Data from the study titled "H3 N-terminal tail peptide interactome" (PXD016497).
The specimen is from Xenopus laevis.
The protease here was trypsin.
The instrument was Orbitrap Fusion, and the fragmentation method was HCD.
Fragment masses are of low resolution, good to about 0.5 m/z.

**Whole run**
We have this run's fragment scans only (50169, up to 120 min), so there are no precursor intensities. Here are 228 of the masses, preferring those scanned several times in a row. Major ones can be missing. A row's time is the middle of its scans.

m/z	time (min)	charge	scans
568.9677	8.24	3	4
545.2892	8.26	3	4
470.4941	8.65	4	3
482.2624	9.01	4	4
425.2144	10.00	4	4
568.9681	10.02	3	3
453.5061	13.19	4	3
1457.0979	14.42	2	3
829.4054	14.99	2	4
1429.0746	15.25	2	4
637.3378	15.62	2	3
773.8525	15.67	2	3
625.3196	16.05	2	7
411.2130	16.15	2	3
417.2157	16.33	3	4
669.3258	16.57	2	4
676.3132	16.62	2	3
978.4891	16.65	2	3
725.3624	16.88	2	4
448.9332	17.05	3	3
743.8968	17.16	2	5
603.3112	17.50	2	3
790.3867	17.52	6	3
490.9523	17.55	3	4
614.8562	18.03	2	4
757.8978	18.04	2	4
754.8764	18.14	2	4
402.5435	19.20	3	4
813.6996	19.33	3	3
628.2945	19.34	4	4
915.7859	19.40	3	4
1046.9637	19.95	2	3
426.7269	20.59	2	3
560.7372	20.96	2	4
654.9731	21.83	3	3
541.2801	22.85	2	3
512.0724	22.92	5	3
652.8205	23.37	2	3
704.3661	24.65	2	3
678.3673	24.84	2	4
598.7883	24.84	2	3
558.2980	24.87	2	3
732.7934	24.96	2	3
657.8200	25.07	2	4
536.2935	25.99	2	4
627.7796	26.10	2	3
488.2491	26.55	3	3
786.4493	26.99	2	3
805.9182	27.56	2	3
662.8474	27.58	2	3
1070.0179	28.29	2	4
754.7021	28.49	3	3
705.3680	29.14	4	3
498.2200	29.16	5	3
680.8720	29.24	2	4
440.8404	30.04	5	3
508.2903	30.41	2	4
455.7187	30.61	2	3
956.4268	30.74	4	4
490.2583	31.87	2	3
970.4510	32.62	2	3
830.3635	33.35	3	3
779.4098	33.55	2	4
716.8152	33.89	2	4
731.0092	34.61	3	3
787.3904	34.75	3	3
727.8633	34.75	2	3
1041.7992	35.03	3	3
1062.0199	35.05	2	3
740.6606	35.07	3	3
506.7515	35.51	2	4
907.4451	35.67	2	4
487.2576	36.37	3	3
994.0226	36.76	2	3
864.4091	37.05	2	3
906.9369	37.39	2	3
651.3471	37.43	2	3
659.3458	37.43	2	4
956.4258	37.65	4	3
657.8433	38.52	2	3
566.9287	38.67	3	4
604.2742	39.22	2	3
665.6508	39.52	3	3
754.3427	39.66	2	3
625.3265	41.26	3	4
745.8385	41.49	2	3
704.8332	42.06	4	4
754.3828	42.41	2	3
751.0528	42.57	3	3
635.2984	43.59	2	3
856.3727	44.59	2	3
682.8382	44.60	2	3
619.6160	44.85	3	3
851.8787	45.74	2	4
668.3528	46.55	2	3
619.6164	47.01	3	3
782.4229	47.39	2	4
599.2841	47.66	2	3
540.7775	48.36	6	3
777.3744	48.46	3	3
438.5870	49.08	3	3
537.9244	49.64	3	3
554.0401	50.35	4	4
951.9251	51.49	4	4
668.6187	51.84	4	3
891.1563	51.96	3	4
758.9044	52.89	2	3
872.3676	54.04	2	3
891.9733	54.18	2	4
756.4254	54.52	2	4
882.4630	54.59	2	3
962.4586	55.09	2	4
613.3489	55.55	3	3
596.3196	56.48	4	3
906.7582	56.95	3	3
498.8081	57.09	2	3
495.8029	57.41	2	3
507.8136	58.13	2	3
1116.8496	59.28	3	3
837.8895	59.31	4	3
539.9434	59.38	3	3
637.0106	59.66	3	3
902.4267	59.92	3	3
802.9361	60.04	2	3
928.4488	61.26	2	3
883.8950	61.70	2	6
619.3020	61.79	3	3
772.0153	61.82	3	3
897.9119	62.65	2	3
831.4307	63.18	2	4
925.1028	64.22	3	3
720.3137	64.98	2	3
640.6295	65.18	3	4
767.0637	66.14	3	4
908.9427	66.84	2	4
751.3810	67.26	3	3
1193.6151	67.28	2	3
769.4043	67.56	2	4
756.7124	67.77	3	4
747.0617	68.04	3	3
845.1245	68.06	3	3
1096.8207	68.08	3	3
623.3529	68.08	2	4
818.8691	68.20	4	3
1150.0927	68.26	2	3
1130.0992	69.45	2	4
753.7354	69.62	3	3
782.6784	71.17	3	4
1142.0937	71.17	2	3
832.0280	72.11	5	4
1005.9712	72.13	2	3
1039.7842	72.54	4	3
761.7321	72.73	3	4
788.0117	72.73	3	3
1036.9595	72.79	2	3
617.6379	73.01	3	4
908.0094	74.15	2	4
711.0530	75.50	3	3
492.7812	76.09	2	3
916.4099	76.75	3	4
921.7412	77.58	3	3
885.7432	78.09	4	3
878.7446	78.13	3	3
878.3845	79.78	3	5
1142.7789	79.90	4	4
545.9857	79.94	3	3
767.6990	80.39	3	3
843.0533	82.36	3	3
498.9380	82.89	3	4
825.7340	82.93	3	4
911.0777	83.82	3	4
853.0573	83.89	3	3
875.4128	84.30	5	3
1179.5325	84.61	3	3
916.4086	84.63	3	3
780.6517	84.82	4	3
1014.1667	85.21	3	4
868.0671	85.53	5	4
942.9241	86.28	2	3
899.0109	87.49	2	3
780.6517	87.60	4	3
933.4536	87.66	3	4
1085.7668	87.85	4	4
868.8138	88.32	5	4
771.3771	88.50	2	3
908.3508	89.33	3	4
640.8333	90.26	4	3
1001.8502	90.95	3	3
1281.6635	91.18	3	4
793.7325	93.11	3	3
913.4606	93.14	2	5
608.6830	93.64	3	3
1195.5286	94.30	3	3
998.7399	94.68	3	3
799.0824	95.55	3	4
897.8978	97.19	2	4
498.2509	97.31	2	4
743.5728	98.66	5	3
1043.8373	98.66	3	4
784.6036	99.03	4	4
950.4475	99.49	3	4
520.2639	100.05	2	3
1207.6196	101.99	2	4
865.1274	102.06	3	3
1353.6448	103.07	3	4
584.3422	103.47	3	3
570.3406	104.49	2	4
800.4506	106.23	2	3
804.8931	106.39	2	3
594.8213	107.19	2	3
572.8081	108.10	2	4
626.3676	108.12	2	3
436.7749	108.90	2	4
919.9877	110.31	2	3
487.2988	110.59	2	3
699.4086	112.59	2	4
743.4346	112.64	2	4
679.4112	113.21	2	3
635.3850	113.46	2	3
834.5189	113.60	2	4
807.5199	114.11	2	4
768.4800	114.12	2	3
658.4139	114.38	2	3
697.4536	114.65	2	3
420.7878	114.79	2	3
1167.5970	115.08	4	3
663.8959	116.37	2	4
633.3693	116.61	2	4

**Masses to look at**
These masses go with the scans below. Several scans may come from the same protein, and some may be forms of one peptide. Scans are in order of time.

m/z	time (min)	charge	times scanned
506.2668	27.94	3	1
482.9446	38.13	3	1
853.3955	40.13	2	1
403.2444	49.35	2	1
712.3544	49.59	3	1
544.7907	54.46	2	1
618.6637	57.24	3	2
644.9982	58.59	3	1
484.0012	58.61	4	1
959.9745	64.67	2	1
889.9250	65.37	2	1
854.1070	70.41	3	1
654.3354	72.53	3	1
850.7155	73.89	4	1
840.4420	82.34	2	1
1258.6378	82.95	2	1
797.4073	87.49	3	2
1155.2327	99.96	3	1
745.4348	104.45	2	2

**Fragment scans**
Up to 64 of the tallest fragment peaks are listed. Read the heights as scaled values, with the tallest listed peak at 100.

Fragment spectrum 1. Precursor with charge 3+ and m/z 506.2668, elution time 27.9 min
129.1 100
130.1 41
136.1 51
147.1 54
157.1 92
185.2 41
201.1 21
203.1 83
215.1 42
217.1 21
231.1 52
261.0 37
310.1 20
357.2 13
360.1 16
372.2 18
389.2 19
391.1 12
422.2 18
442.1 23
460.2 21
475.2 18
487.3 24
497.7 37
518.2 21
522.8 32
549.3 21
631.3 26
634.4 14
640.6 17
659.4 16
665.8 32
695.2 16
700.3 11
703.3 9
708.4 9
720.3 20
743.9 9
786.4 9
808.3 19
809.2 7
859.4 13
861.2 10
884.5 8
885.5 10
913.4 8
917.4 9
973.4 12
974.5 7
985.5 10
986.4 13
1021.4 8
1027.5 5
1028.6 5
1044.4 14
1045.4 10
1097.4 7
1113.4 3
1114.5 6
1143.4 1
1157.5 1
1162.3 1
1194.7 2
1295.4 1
First choice: TEEIANDIIKENK
Confidence in the match: 0.99
Matched peaks:
| m/z | ion |
|---|---|
| 129.1 | y(1)-H2O |
| 147.1 | y(1) |
| 203.1 | a(2) |
| 231.1 | b(2) |
| 261.0 | y(2) |
| 360.1 | b(3) |
| 487.3 | y(8)++ |
| 518.2 | y(4) |
| 522.8 | y(9)++ |
| 631.3 | y(5) |
| 708.4 | y(12)++ |
| 859.4 | y(7) |
| 973.4 | y(8) |
| 974.5 | y(8) 13C |
| 1027.5 | y(9)-NH3 |
| 1044.4 | y(9) |
| 1045.4 | y(9) 13C |
| 1157.5 | y(10) |

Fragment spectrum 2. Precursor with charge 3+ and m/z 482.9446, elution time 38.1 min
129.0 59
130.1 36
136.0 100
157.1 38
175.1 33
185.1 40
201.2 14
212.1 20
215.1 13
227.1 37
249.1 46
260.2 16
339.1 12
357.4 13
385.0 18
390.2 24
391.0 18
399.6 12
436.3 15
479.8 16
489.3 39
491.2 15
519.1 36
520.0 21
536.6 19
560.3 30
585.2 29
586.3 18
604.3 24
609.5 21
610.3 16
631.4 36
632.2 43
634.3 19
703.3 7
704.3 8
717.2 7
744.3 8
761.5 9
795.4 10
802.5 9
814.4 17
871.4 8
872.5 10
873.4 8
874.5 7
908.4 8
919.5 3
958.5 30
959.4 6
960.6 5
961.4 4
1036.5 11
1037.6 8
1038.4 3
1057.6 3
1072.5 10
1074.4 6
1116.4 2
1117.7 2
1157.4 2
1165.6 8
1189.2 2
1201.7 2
First choice: LAPEYEIAATKLK
Confidence in the match: 0.99
Matched peaks:
| m/z | ion |
|---|---|
| 129.0 | y(1)-H2O |
| 136.0 | imm(Y) |
| 157.1 | a(2) |
| 185.1 | b(2) |
| 249.1 | y(7)+++ |
| 260.2 | y(2) |
| 399.6 | b(7)-H2O++ |
| 479.8 | b(9)++ |
| 489.3 | y(4) |
| 519.1 | y(9)++ |
| 560.3 | y(5) |
| 631.4 | y(6) |
| 632.2 | y(11)++ |
| 703.3 | b(6) |
| 744.3 | y(7) |
| 958.5 | b(9) |
| 959.4 | b(9) 13C |
| 1036.5 | y(9) |
| 1037.6 | y(9) 13C |
| 1165.6 | y(10) |

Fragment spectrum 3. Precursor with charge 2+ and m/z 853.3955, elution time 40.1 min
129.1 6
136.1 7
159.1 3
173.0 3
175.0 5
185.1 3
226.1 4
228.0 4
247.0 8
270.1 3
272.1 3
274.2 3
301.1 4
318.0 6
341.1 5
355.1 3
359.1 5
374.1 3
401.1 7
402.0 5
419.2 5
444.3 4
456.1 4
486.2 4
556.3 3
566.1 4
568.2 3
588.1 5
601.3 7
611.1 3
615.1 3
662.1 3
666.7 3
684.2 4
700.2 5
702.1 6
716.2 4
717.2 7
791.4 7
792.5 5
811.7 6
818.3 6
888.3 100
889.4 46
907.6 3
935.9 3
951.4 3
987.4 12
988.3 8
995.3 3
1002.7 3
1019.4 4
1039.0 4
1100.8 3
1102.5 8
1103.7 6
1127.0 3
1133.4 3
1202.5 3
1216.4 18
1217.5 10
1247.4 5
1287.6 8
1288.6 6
First choice: MDATANDVPPQYEVR
Confidence in the match: 0.99
Matched peaks:
| m/z | ion |
|---|---|
| 136.1 | imm(Y) |
| 175.0 | y(1) |
| 247.0 | b(2) |
| 274.2 | y(2) |
| 318.0 | b(3) |
| 401.1 | b(4)-H2O |
| 419.2 | b(4) |
| 566.1 | y(4) |
| 702.1 | b(7)-NH3 |
| 791.4 | y(6) |
| 792.5 | y(6) 13C |
| 818.3 | b(8) |
| 888.3 | y(7) |
| 889.4 | y(7) 13C |
| 987.4 | y(8) |
| 988.3 | y(8) 13C |
| 995.3 | b(10)-NH3 |
| 1102.5 | y(9) |
| 1103.7 | y(9) 13C |
| 1216.4 | y(10) |
| 1217.5 | y(10) 13C |
| 1287.6 | y(11) |
| 1288.6 | y(11) 13C |

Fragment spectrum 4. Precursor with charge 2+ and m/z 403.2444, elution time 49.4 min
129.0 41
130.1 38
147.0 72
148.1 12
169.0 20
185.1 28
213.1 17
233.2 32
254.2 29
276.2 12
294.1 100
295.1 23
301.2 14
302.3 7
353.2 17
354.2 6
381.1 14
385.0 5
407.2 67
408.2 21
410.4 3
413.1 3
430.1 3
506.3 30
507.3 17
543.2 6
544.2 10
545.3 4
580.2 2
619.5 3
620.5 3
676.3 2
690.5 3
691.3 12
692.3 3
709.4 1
First choice: EGIVLFK
Confidence in the match: 0.99
Matched peaks:
| m/z | ion |
|---|---|
| 129.0 | y(1)-H2O |
| 147.0 | y(1) |
| 169.0 | b(2)-H2O |
| 276.2 | y(2)-H2O |
| 294.1 | y(2) |
| 381.1 | b(4)-H2O |
| 407.2 | y(3) |
| 408.2 | y(3) 13C |
| 506.3 | y(4) |
| 619.5 | y(5) |
| 676.3 | y(6) |

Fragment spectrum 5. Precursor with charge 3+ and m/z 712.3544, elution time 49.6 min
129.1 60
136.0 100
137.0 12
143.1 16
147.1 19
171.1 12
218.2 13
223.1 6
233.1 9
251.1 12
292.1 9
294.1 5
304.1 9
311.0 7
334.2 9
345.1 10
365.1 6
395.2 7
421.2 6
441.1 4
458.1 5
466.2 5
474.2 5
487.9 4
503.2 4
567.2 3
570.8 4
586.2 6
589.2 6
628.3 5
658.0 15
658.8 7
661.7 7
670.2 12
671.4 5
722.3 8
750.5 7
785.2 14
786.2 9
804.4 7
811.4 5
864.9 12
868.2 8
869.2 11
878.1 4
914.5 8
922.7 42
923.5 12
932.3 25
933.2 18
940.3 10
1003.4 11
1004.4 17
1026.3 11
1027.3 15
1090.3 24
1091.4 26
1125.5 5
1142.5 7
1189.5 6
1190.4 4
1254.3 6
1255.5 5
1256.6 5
First choice: YKDNDMIILSREEYFAK
Confidence in the match: 0.99
Matched peaks:
| m/z | ion |
|---|---|
| 129.1 | y(1)-H2O |
| 136.0 | imm(Y) |
| 147.1 | y(1) |
| 218.2 | y(2) |
| 292.1 | b(2) |
| 365.1 | y(3) |
| 503.2 | b(4)-H2O |
| 628.3 | y(10)++ |
| 750.5 | y(12)++ |
| 804.4 | b(13)++ |
| 864.9 | y(14)++ |
| 922.7 | y(15)++ |
| 1125.5 | y(9)-NH3 |
| 1142.5 | y(9) |

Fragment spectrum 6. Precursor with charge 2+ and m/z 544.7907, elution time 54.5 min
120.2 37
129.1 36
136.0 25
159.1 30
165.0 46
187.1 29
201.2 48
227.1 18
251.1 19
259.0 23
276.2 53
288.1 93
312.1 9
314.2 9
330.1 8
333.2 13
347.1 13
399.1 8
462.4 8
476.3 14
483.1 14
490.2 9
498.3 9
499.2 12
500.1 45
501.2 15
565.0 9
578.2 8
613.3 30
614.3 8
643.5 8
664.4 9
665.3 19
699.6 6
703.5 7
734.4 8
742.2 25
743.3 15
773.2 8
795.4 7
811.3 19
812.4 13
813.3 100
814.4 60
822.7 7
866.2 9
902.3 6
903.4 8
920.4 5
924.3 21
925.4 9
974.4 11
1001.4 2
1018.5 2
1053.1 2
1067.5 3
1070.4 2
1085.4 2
First choice: FQAEIPDLR
Confidence in the match: 0.98
Matched peaks:
| m/z | ion |
|---|---|
| 259.0 | b(2)-NH3 |
| 276.2 | b(2) |
| 288.1 | y(2) |
| 330.1 | b(3)-NH3 |
| 347.1 | b(3) |
| 476.3 | b(4) |
| 483.1 | y(4)-NH3 |
| 500.1 | y(4) |
| 501.2 | y(4) 13C |
| 613.3 | y(5) |
| 614.3 | y(5) 13C |
| 742.2 | y(6) |
| 743.3 | y(6) 13C |
| 773.2 | a(7) |
| 795.4 | y(7)-H2O |
| 813.3 | y(7) |
| 814.4 | y(7) 13C |
| 924.3 | y(8)-NH3 |
| 925.4 | y(8)-NH3 13C |

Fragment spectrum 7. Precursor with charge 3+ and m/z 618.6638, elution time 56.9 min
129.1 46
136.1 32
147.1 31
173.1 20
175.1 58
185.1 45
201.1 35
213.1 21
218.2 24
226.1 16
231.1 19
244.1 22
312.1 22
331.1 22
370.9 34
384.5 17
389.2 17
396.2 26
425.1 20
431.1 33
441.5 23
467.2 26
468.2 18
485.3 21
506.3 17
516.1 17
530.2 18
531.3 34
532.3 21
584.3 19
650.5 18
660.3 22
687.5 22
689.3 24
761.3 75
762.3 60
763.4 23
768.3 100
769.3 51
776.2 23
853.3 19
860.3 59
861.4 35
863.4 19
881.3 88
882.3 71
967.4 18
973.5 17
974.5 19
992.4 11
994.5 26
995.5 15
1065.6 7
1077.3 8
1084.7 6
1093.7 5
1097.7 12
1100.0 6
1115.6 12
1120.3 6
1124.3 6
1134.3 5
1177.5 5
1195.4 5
First choice: NSGHAGPFIIVTEEAIAK
Confidence in the match: 0.99
Matched peaks:
| m/z | ion |
|---|---|
| 129.1 | y(1)-H2O |
| 147.1 | y(1) |
| 201.1 | y(2)-NH3 |
| 218.2 | y(2) |
| 231.1 | a(3) |
| 331.1 | y(3) |
| 384.5 | b(8)++ |
| 396.2 | b(4) |
| 441.5 | b(9)++ |
| 467.2 | b(5) |
| 506.3 | b(6)-H2O |
| 531.3 | y(5) |
| 660.3 | y(6) |
| 761.3 | y(7) |
| 768.3 | b(8) |
| 769.3 | b(8) 13C |
| 860.3 | y(8) |
| 861.4 | y(8) 13C |
| 881.3 | b(9) |
| 973.5 | y(9) |
| 994.5 | b(10) |
| 995.5 | b(10) 13C |
| 1065.6 | a(11) |
| 1093.7 | b(11) |
| 1177.5 | b(12)-NH3 |

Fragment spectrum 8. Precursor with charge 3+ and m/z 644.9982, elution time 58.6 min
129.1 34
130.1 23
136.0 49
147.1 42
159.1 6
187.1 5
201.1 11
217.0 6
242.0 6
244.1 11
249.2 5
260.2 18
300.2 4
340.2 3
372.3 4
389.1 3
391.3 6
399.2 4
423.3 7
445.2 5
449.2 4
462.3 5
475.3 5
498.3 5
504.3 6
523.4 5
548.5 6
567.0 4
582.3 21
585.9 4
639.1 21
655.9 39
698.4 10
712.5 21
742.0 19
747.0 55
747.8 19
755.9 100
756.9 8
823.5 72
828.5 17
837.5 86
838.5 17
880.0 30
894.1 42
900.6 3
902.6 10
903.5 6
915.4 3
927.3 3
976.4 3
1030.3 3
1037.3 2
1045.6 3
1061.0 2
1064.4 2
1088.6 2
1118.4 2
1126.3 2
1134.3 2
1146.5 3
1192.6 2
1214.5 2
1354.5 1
First choice: RYEGGREVSEFLSYLK
Confidence in the match: 0.99
Matched peaks:
| m/z | ion |
|---|---|
| 129.1 | a(1) or y(1)-H2O |
| 136.0 | imm(Y) |
| 147.1 | y(1) |
| 260.2 | y(2) |
| 423.3 | y(3) |
| 449.2 | b(3) |
| 582.3 | b(10)++ |
| 639.1 | parent-H2O+++ |
| 655.9 | b(11)++ |
| 712.5 | b(12)++ |
| 747.0 | b(13)-H2O++ |
| 755.9 | b(13)++ |
| 828.5 | b(14)-H2O++ |
| 837.5 | b(14)++ |
| 880.0 | y(15)-H2O++ |
| 894.1 | b(15)++ |
| 1146.5 | b(10)-NH3 |
| 1214.5 | y(10) |

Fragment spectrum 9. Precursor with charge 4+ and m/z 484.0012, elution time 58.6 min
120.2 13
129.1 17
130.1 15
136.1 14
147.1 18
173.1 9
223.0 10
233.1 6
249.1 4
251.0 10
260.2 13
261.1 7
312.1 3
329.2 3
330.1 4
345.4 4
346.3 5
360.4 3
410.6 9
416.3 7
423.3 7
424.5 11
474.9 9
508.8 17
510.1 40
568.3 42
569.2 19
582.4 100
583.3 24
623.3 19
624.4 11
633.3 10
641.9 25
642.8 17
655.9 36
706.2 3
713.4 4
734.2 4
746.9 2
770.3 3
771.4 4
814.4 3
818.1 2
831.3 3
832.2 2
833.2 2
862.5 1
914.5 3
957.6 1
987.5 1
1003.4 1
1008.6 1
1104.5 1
The same neutral mass as scan 8, in a different charge state and at about the same time. Recurring here: that scan's b(10)++, b(11)++, y(1), y(2) and y(3).
First choice: RYEGGREVSEFLSYLK
Confidence in the match: 0.99
Matched peaks:
| m/z | ion |
|---|---|
| 120.2 | imm(F) |
| 129.1 | a(1) or y(1)-H2O |
| 136.1 | imm(Y) |
| 147.1 | y(1) |
| 260.2 | y(2) |
| 312.1 | y(5)++ |
| 360.4 | b(6)++ |
| 423.3 | y(3) |
| 508.8 | b(9)-H2O++ |
| 510.1 | y(4) |
| 582.4 | b(10)++ |
| 623.3 | y(5) |
| 655.9 | b(11)++ |
| 746.9 | b(13)-H2O++ |
| 770.3 | y(6) |
| 831.3 | b(7)-NH3 |

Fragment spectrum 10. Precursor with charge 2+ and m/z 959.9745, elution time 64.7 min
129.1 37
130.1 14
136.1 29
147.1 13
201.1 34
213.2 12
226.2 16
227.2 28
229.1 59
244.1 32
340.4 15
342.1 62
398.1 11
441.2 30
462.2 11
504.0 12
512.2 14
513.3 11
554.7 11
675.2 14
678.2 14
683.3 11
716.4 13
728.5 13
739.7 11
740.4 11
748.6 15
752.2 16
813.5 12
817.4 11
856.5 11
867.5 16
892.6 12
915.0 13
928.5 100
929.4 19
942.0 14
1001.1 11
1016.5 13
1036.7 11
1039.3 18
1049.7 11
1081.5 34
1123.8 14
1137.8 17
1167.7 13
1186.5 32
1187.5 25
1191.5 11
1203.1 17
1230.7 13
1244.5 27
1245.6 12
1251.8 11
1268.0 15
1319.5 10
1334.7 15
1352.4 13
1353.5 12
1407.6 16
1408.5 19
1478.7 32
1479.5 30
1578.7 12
First choice: DLLVAYYDVDYEKNAK
Confidence in the match: 0.99
Matched peaks:
| m/z | ion |
|---|---|
| 129.1 | y(1)-H2O |
| 136.1 | imm(Y) |
| 147.1 | y(1) |
| 201.1 | a(2) |
| 229.1 | b(2) |
| 342.1 | b(3) |
| 441.2 | b(4) |
| 512.2 | b(5) |
| 675.2 | b(6) |
| 867.5 | y(7) |
| 1081.5 | y(9) |
| 1244.5 | y(10) |
| 1245.6 | y(10) 13C |
| 1407.6 | y(11) |
| 1478.7 | y(12) |
| 1479.5 | y(12) 13C |

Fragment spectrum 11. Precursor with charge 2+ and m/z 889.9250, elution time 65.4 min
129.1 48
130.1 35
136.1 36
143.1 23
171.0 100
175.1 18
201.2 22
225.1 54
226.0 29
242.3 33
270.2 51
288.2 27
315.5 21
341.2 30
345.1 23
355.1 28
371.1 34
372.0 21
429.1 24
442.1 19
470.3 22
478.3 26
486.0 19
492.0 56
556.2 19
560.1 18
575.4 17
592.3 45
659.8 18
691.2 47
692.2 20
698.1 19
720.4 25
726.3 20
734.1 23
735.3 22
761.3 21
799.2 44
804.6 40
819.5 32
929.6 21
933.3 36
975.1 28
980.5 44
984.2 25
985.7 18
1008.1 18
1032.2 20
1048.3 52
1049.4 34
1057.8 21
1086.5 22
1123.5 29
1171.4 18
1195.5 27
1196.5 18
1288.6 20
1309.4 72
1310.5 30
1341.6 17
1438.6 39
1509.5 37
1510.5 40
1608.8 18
First choice: VAVAENFDELVNDESK
Confidence in the match: 0.99
Matched peaks:
| m/z | ion |
|---|---|
| 129.1 | y(1)-H2O |
| 143.1 | a(2) |
| 171.0 | b(2) |
| 242.3 | a(3) |
| 270.2 | b(3) |
| 341.2 | b(4) |
| 345.1 | y(3)-H2O |
| 442.1 | a(5) |
| 470.3 | b(5) |
| 478.3 | y(4) |
| 556.2 | a(6) |
| 592.3 | y(5) |
| 691.2 | y(6) |
| 692.2 | y(6) 13C |
| 804.6 | y(7) or y(14)++ |
| 933.3 | y(8) |
| 975.1 | b(9) |
| 1048.3 | y(9) |
| 1049.4 | y(9) 13C |
| 1195.5 | y(10) |
| 1196.5 | y(10) 13C |
| 1309.4 | y(11) |
| 1310.5 | y(11) 13C |
| 1438.6 | y(12) |
| 1509.5 | y(13) |
| 1510.5 | y(13) 13C |
| 1608.8 | y(14) |

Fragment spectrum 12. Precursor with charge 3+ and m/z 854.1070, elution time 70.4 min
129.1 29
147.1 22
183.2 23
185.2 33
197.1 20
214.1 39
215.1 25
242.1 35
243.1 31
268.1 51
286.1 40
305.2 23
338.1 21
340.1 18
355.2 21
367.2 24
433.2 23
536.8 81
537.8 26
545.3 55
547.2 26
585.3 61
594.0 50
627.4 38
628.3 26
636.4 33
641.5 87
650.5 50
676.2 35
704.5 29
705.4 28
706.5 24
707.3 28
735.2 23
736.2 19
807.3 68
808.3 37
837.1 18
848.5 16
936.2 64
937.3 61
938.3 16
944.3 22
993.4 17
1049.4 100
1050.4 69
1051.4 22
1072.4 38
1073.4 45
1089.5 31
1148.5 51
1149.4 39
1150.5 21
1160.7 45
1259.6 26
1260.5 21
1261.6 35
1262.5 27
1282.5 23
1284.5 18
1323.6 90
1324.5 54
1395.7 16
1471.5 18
First choice: QLIEEHPNQPLLVLEMENGASAK
Confidence in the match: 0.99
Matched peaks:
| m/z | ion |
|---|---|
| 129.1 | y(1)-H2O |
| 147.1 | y(1) |
| 214.1 | a(2) |
| 242.1 | b(2) |
| 305.2 | y(3) |
| 338.1 | b(3)-NH3 |
| 355.2 | b(3) |
| 433.2 | y(5) |
| 545.3 | b(9)++ |
| 547.2 | y(6) |
| 594.0 | b(10)++ |
| 650.5 | b(11)++ |
| 676.2 | y(7) |
| 707.3 | b(12)++ |
| 807.3 | y(8) |
| 808.3 | y(8) 13C |
| 936.2 | y(9) |
| 944.3 | b(8)-NH3 |
| 1049.4 | y(10) |
| 1050.4 | y(10) 13C |
| 1072.4 | b(9)-NH3 |
| 1089.5 | b(9) |
| 1148.5 | y(11) |
| 1149.4 | y(11) 13C |
| 1261.6 | y(12) |
| 1262.5 | y(12) 13C |

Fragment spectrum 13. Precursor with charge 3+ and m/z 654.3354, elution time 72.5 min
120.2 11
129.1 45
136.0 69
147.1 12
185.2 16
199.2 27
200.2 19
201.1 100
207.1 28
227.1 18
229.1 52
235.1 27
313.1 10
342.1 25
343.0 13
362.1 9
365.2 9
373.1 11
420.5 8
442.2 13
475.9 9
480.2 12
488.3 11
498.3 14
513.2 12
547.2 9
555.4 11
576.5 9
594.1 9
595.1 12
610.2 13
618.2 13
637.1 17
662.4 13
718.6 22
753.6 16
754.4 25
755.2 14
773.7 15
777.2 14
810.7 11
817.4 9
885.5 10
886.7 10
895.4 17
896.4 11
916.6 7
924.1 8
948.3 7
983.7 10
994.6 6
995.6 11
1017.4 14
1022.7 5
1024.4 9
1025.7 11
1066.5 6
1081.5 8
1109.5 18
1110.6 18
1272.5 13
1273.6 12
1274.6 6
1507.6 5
First choice: DLLIAYYDVDYEKNVK
Confidence in the match: 0.99
Matched peaks:
| m/z | ion |
|---|---|
| 129.1 | y(1)-H2O |
| 136.0 | imm(Y) |
| 147.1 | y(1) |
| 201.1 | a(2) |
| 229.1 | b(2) |
| 342.1 | b(3) |
| 488.3 | y(4) |
| 555.4 | y(9)++ |
| 637.1 | y(10)++ |
| 718.6 | y(11)++ |
| 753.6 | y(12)++ |
| 810.7 | y(13)++ |
| 895.4 | y(7) |
| 896.4 | y(7) 13C |
| 994.6 | y(8) |
| 1066.5 | b(9) |
| 1109.5 | y(9) |
| 1272.5 | y(10) |
| 1273.6 | y(10) 13C |

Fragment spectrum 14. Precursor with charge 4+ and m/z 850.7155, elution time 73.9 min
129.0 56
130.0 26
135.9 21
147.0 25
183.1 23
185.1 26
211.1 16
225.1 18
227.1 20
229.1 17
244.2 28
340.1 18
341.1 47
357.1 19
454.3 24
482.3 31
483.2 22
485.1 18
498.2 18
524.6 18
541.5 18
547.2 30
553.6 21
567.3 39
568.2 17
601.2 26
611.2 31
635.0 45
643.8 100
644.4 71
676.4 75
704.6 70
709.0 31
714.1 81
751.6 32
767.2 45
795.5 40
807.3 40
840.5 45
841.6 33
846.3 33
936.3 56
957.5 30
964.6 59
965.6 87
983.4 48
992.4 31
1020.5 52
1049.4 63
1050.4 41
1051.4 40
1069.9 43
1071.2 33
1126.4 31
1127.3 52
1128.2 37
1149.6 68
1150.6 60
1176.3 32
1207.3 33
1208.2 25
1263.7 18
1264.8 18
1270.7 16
Against scan 12, the neutral mass is about 839.53 Da heavier. Recurring here: that scan's y(1), y(6), y(8), y(9) and y(10). Shifted by that mass, divided by the ion's charge: scan 12's b(11)++ to 1069.9 (b(18)++ here).
First choice: RVLEITKQLIEEHPNQPLLVLEMENGASAK
Confidence in the match: 0.99
Matched peaks:
| m/z | ion |
|---|---|
| 129.0 | a(1) or y(1)-H2O |
| 147.0 | y(1) |
| 185.1 | b(3)++ |
| 341.1 | a(3) |
| 357.1 | b(6)++ |
| 498.2 | b(4) |
| 541.5 | b(9)++ |
| 547.2 | y(6) |
| 601.2 | b(15)+++ |
| 643.8 | b(16)+++ |
| 676.4 | y(7) or b(17)+++ |
| 751.6 | b(19)+++ |
| 795.5 | b(13)++ |
| 807.3 | y(8) |
| 840.5 | b(7) |
| 846.3 | parent-H2O++++ |
| 936.3 | y(9) |
| 1049.4 | y(10) |
| 1050.4 | y(10) 13C |
| 1069.9 | b(18)++ |
| 1126.4 | b(19)++ |
| 1176.3 | b(20)++ |

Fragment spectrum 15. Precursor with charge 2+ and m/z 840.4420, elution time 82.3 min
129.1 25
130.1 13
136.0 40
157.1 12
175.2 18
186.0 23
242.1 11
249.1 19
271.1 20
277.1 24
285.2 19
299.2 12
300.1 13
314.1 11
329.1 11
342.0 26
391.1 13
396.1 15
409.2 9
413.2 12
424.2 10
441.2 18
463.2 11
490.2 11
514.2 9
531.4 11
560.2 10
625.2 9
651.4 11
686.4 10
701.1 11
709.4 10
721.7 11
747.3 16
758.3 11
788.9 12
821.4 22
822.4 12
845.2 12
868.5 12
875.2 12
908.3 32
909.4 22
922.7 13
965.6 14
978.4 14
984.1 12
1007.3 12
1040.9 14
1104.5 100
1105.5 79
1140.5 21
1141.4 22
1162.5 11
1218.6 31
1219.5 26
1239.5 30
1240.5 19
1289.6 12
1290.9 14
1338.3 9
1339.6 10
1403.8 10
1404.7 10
First choice: YLNANPVSGLLEYAR
Confidence in the match: 0.99
Matched peaks:
| m/z | ion |
|---|---|
| 157.1 | y(1)-H2O |
| 175.2 | y(1) |
| 249.1 | a(2) |
| 277.1 | b(2) |
| 391.1 | b(3) |
| 409.2 | y(3) |
| 651.4 | y(5) |
| 821.4 | y(7) |
| 822.4 | y(7) 13C |
| 908.3 | y(8) |
| 909.4 | y(8) 13C |
| 1104.5 | y(10) |
| 1105.5 | y(10) 13C |
| 1218.6 | y(11) |
| 1219.5 | y(11) 13C |
| 1289.6 | y(12) |

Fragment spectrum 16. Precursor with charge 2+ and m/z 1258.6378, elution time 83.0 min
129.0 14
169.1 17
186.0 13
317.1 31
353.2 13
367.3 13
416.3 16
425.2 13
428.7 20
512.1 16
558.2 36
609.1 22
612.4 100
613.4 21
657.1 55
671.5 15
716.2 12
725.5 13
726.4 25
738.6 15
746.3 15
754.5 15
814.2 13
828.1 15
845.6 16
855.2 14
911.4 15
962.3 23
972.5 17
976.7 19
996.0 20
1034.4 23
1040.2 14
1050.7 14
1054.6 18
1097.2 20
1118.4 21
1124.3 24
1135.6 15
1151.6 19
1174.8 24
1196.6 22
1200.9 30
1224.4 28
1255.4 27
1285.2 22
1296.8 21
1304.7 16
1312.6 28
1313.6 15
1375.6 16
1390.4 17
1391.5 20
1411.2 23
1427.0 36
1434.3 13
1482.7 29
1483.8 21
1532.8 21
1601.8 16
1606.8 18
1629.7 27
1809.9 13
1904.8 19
First choice: SFGHEVTEFGLDANTGELPVVGIK
Confidence in the match: 0.99
Matched peaks:
| m/z | ion |
|---|---|
| 129.0 | y(1)-H2O |
| 317.1 | y(3) |
| 416.3 | y(4) |
| 558.2 | b(5) |
| 612.4 | y(6) |
| 613.4 | y(6) 13C |
| 657.1 | b(6) |
| 725.5 | y(7) |
| 911.4 | y(9) |
| 1034.4 | b(9) |
| 1312.6 | y(13) |
| 1313.6 | y(13) 13C |
| 1390.4 | b(13) |
| 1482.7 | y(15) |
| 1483.8 | y(15) 13C |
| 1629.7 | y(16) |
| 1904.8 | b(18) |

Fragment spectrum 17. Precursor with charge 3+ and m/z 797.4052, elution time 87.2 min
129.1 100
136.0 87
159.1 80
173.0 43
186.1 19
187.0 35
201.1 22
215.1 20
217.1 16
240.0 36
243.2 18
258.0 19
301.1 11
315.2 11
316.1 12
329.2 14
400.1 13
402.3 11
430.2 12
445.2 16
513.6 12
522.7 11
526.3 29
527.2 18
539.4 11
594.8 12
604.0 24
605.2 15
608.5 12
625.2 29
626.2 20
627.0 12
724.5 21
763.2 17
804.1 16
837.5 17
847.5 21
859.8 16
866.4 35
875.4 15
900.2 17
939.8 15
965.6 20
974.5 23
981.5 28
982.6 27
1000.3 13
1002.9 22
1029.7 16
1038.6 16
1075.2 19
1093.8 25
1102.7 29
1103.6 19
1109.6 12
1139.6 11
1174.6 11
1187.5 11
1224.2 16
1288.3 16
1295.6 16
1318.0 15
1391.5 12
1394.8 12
First choice: SVEEFEKFVADKDAAVVGFFR
Confidence in the match: 0.99
Matched peaks:
| m/z | ion |
|---|---|
| 159.1 | a(2) |
| 187.0 | b(2) |
| 316.1 | b(3) |
| 445.2 | b(4) |
| 526.3 | y(4) |
| 604.0 | y(11)-H2O++ |
| 625.2 | y(5) |
| 724.5 | y(6) |
| 866.4 | y(8) |
| 900.2 | y(16)++ |
| 981.5 | y(9) |
| 1102.7 | y(19)++ |
| 1109.6 | y(10) |
| 1295.6 | y(12) |
| 1394.8 | y(13) |

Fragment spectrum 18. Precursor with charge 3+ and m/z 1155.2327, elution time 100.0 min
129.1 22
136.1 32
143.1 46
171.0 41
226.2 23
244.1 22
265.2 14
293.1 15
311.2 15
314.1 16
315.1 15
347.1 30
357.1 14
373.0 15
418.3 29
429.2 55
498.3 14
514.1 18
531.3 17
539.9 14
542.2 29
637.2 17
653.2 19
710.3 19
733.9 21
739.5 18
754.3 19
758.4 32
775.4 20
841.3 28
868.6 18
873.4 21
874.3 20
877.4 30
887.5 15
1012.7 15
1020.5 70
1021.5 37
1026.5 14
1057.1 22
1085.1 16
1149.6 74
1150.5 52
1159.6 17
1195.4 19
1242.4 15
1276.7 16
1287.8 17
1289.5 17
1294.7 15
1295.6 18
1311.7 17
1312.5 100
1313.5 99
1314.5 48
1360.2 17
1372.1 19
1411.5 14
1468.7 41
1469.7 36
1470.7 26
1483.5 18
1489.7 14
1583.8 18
First choice: GLEPTDDLPKYTYTSNAEGVYEFDNLLATVK
Confidence in the match: 0.90
Matched peaks:
| m/z | ion |
|---|---|
| 129.1 | y(1)-H2O |
| 136.1 | imm(Y) |
| 143.1 | a(2) |
| 171.0 | b(2) |
| 347.1 | y(3) |
| 418.3 | y(4) |
| 498.3 | b(5) |
| 531.3 | y(5) |
| 710.3 | b(7)-H2O |
| 758.4 | y(7) |
| 841.3 | b(8) or b(15)++ |
| 873.4 | y(8) |
| 1020.5 | y(9) |
| 1021.5 | y(9) 13C |
| 1149.6 | y(10) |
| 1150.5 | y(10) 13C |
| 1294.7 | y(11)-H2O |
| 1295.6 | y(11)-NH3 |
| 1312.5 | y(11) |
| 1313.5 | y(11) 13C |
| 1468.7 | y(13) |
| 1469.7 | y(13) 13C |
| 1483.5 | y(26)++ |

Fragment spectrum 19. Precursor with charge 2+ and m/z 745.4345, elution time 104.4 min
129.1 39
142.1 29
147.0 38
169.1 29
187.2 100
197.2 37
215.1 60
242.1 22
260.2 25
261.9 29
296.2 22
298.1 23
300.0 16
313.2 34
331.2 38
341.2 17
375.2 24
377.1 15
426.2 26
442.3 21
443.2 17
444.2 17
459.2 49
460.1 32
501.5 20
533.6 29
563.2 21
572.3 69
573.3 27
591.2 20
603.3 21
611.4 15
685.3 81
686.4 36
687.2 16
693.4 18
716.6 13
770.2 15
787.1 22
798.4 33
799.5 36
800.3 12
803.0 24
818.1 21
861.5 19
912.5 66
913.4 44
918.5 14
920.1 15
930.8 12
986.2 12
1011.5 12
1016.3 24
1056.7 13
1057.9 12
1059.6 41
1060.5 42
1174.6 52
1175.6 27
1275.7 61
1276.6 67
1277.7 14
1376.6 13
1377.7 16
First choice: LTTDFNIILQALK
Confidence in the match: 0.99
Matched peaks:
| m/z | ion |
|---|---|
| 129.1 | y(1)-H2O |
| 147.0 | y(1) |
| 187.2 | a(2) |
| 215.1 | b(2) |
| 242.1 | y(2)-H2O |
| 260.2 | y(2) |
| 298.1 | b(3)-H2O |
| 313.2 | y(3)-H2O |
| 331.2 | y(3) |
| 459.2 | y(4) |
| 572.3 | y(5) |
| 573.3 | y(5) 13C |
| 685.3 | y(6) |
| 686.4 | y(6) 13C |
| 798.4 | y(7) |
| 912.5 | y(8) |
| 913.4 | y(8) 13C |
| 918.5 | b(8) |
| 1059.6 | y(9) |
| 1174.6 | y(10) |
| 1175.6 | y(10) 13C |
| 1275.7 | y(11) |
| 1376.6 | y(12) |

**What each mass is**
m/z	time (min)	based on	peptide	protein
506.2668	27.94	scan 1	TEEIANDIIKENK	Alanine--tRNA ligase (B1WBD3)
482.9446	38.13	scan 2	LAPEYEIAATKLK	pdia3.S
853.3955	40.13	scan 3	MDATANDVPPQYEVR	pdia3.S
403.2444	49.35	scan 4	EGIVLFK	ssb-b (or a close relative)
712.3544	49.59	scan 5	YKDNDMIILSREEYFAK	ssb-b
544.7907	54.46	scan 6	FQAEIPDLR	mideas.L
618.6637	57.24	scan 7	NSGHAGPFIIVTEEAIAK	Alanine--tRNA ligase (B1WBD3)
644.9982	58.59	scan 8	RYEGGREVSEFLSYLK	pdia3.S
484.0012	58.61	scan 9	RYEGGREVSEFLSYLK	pdia3.S
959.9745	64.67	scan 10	DLLVAYYDVDYEKNAK	a variant or close relative of pdia3.S
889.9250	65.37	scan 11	VAVAENFDELVNDESK	pdia3.S
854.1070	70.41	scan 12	QLIEEHPNQPLLVLEMENGASAK	Alanine--tRNA ligase (B1WBD3)
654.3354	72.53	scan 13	DLLIAYYDVDYEKNVK	pdia3.S
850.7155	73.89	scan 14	RVLEITKQLIEEHPNQPLLVLEMENGASAK	Alanine--tRNA ligase (B1WBD3)
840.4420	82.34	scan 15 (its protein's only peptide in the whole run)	YLNANPVSGLLEYAR	Double-stranded RNA-specific adenosine deaminase (B7ZR43) (rests on one peptide)
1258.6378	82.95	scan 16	SFGHEVTEFGLDANTGELPVVGIK	pdia3.S
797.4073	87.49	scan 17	SVEEFEKFVADKDAAVVGFFR	pdia3.S
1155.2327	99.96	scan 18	GLEPTDDLPKYTYTSNAEGVYEFDNLLATVK	Alanine--tRNA ligase (B1WBD3)
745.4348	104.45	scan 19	LTTDFNIILQALK	ssb-b

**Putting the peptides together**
- Scans 1, 7, 12, 14 and 18: 5 peptides of Alanine--tRNA ligase (LOC100158432, B1WBD3). These scans cover residues 477-507, 652-664, 730-747 and 840-869 of its 968 residues.
- Scans 2, 3, 8, 9, 10, 11, 13, 16 and 17: 8 peptides of Protein disulfide-isomerase (pdia3.S, Q7ZWU3) or of its close relatives.
- Scans 4, 5 and 19: 3 peptides of Lupus La protein homolog B (ssb-b, P28049). These scans cover residues 60-72, 174-190 and 269-275 of its 427 residues. 1 of the peptides could also come from a close relative.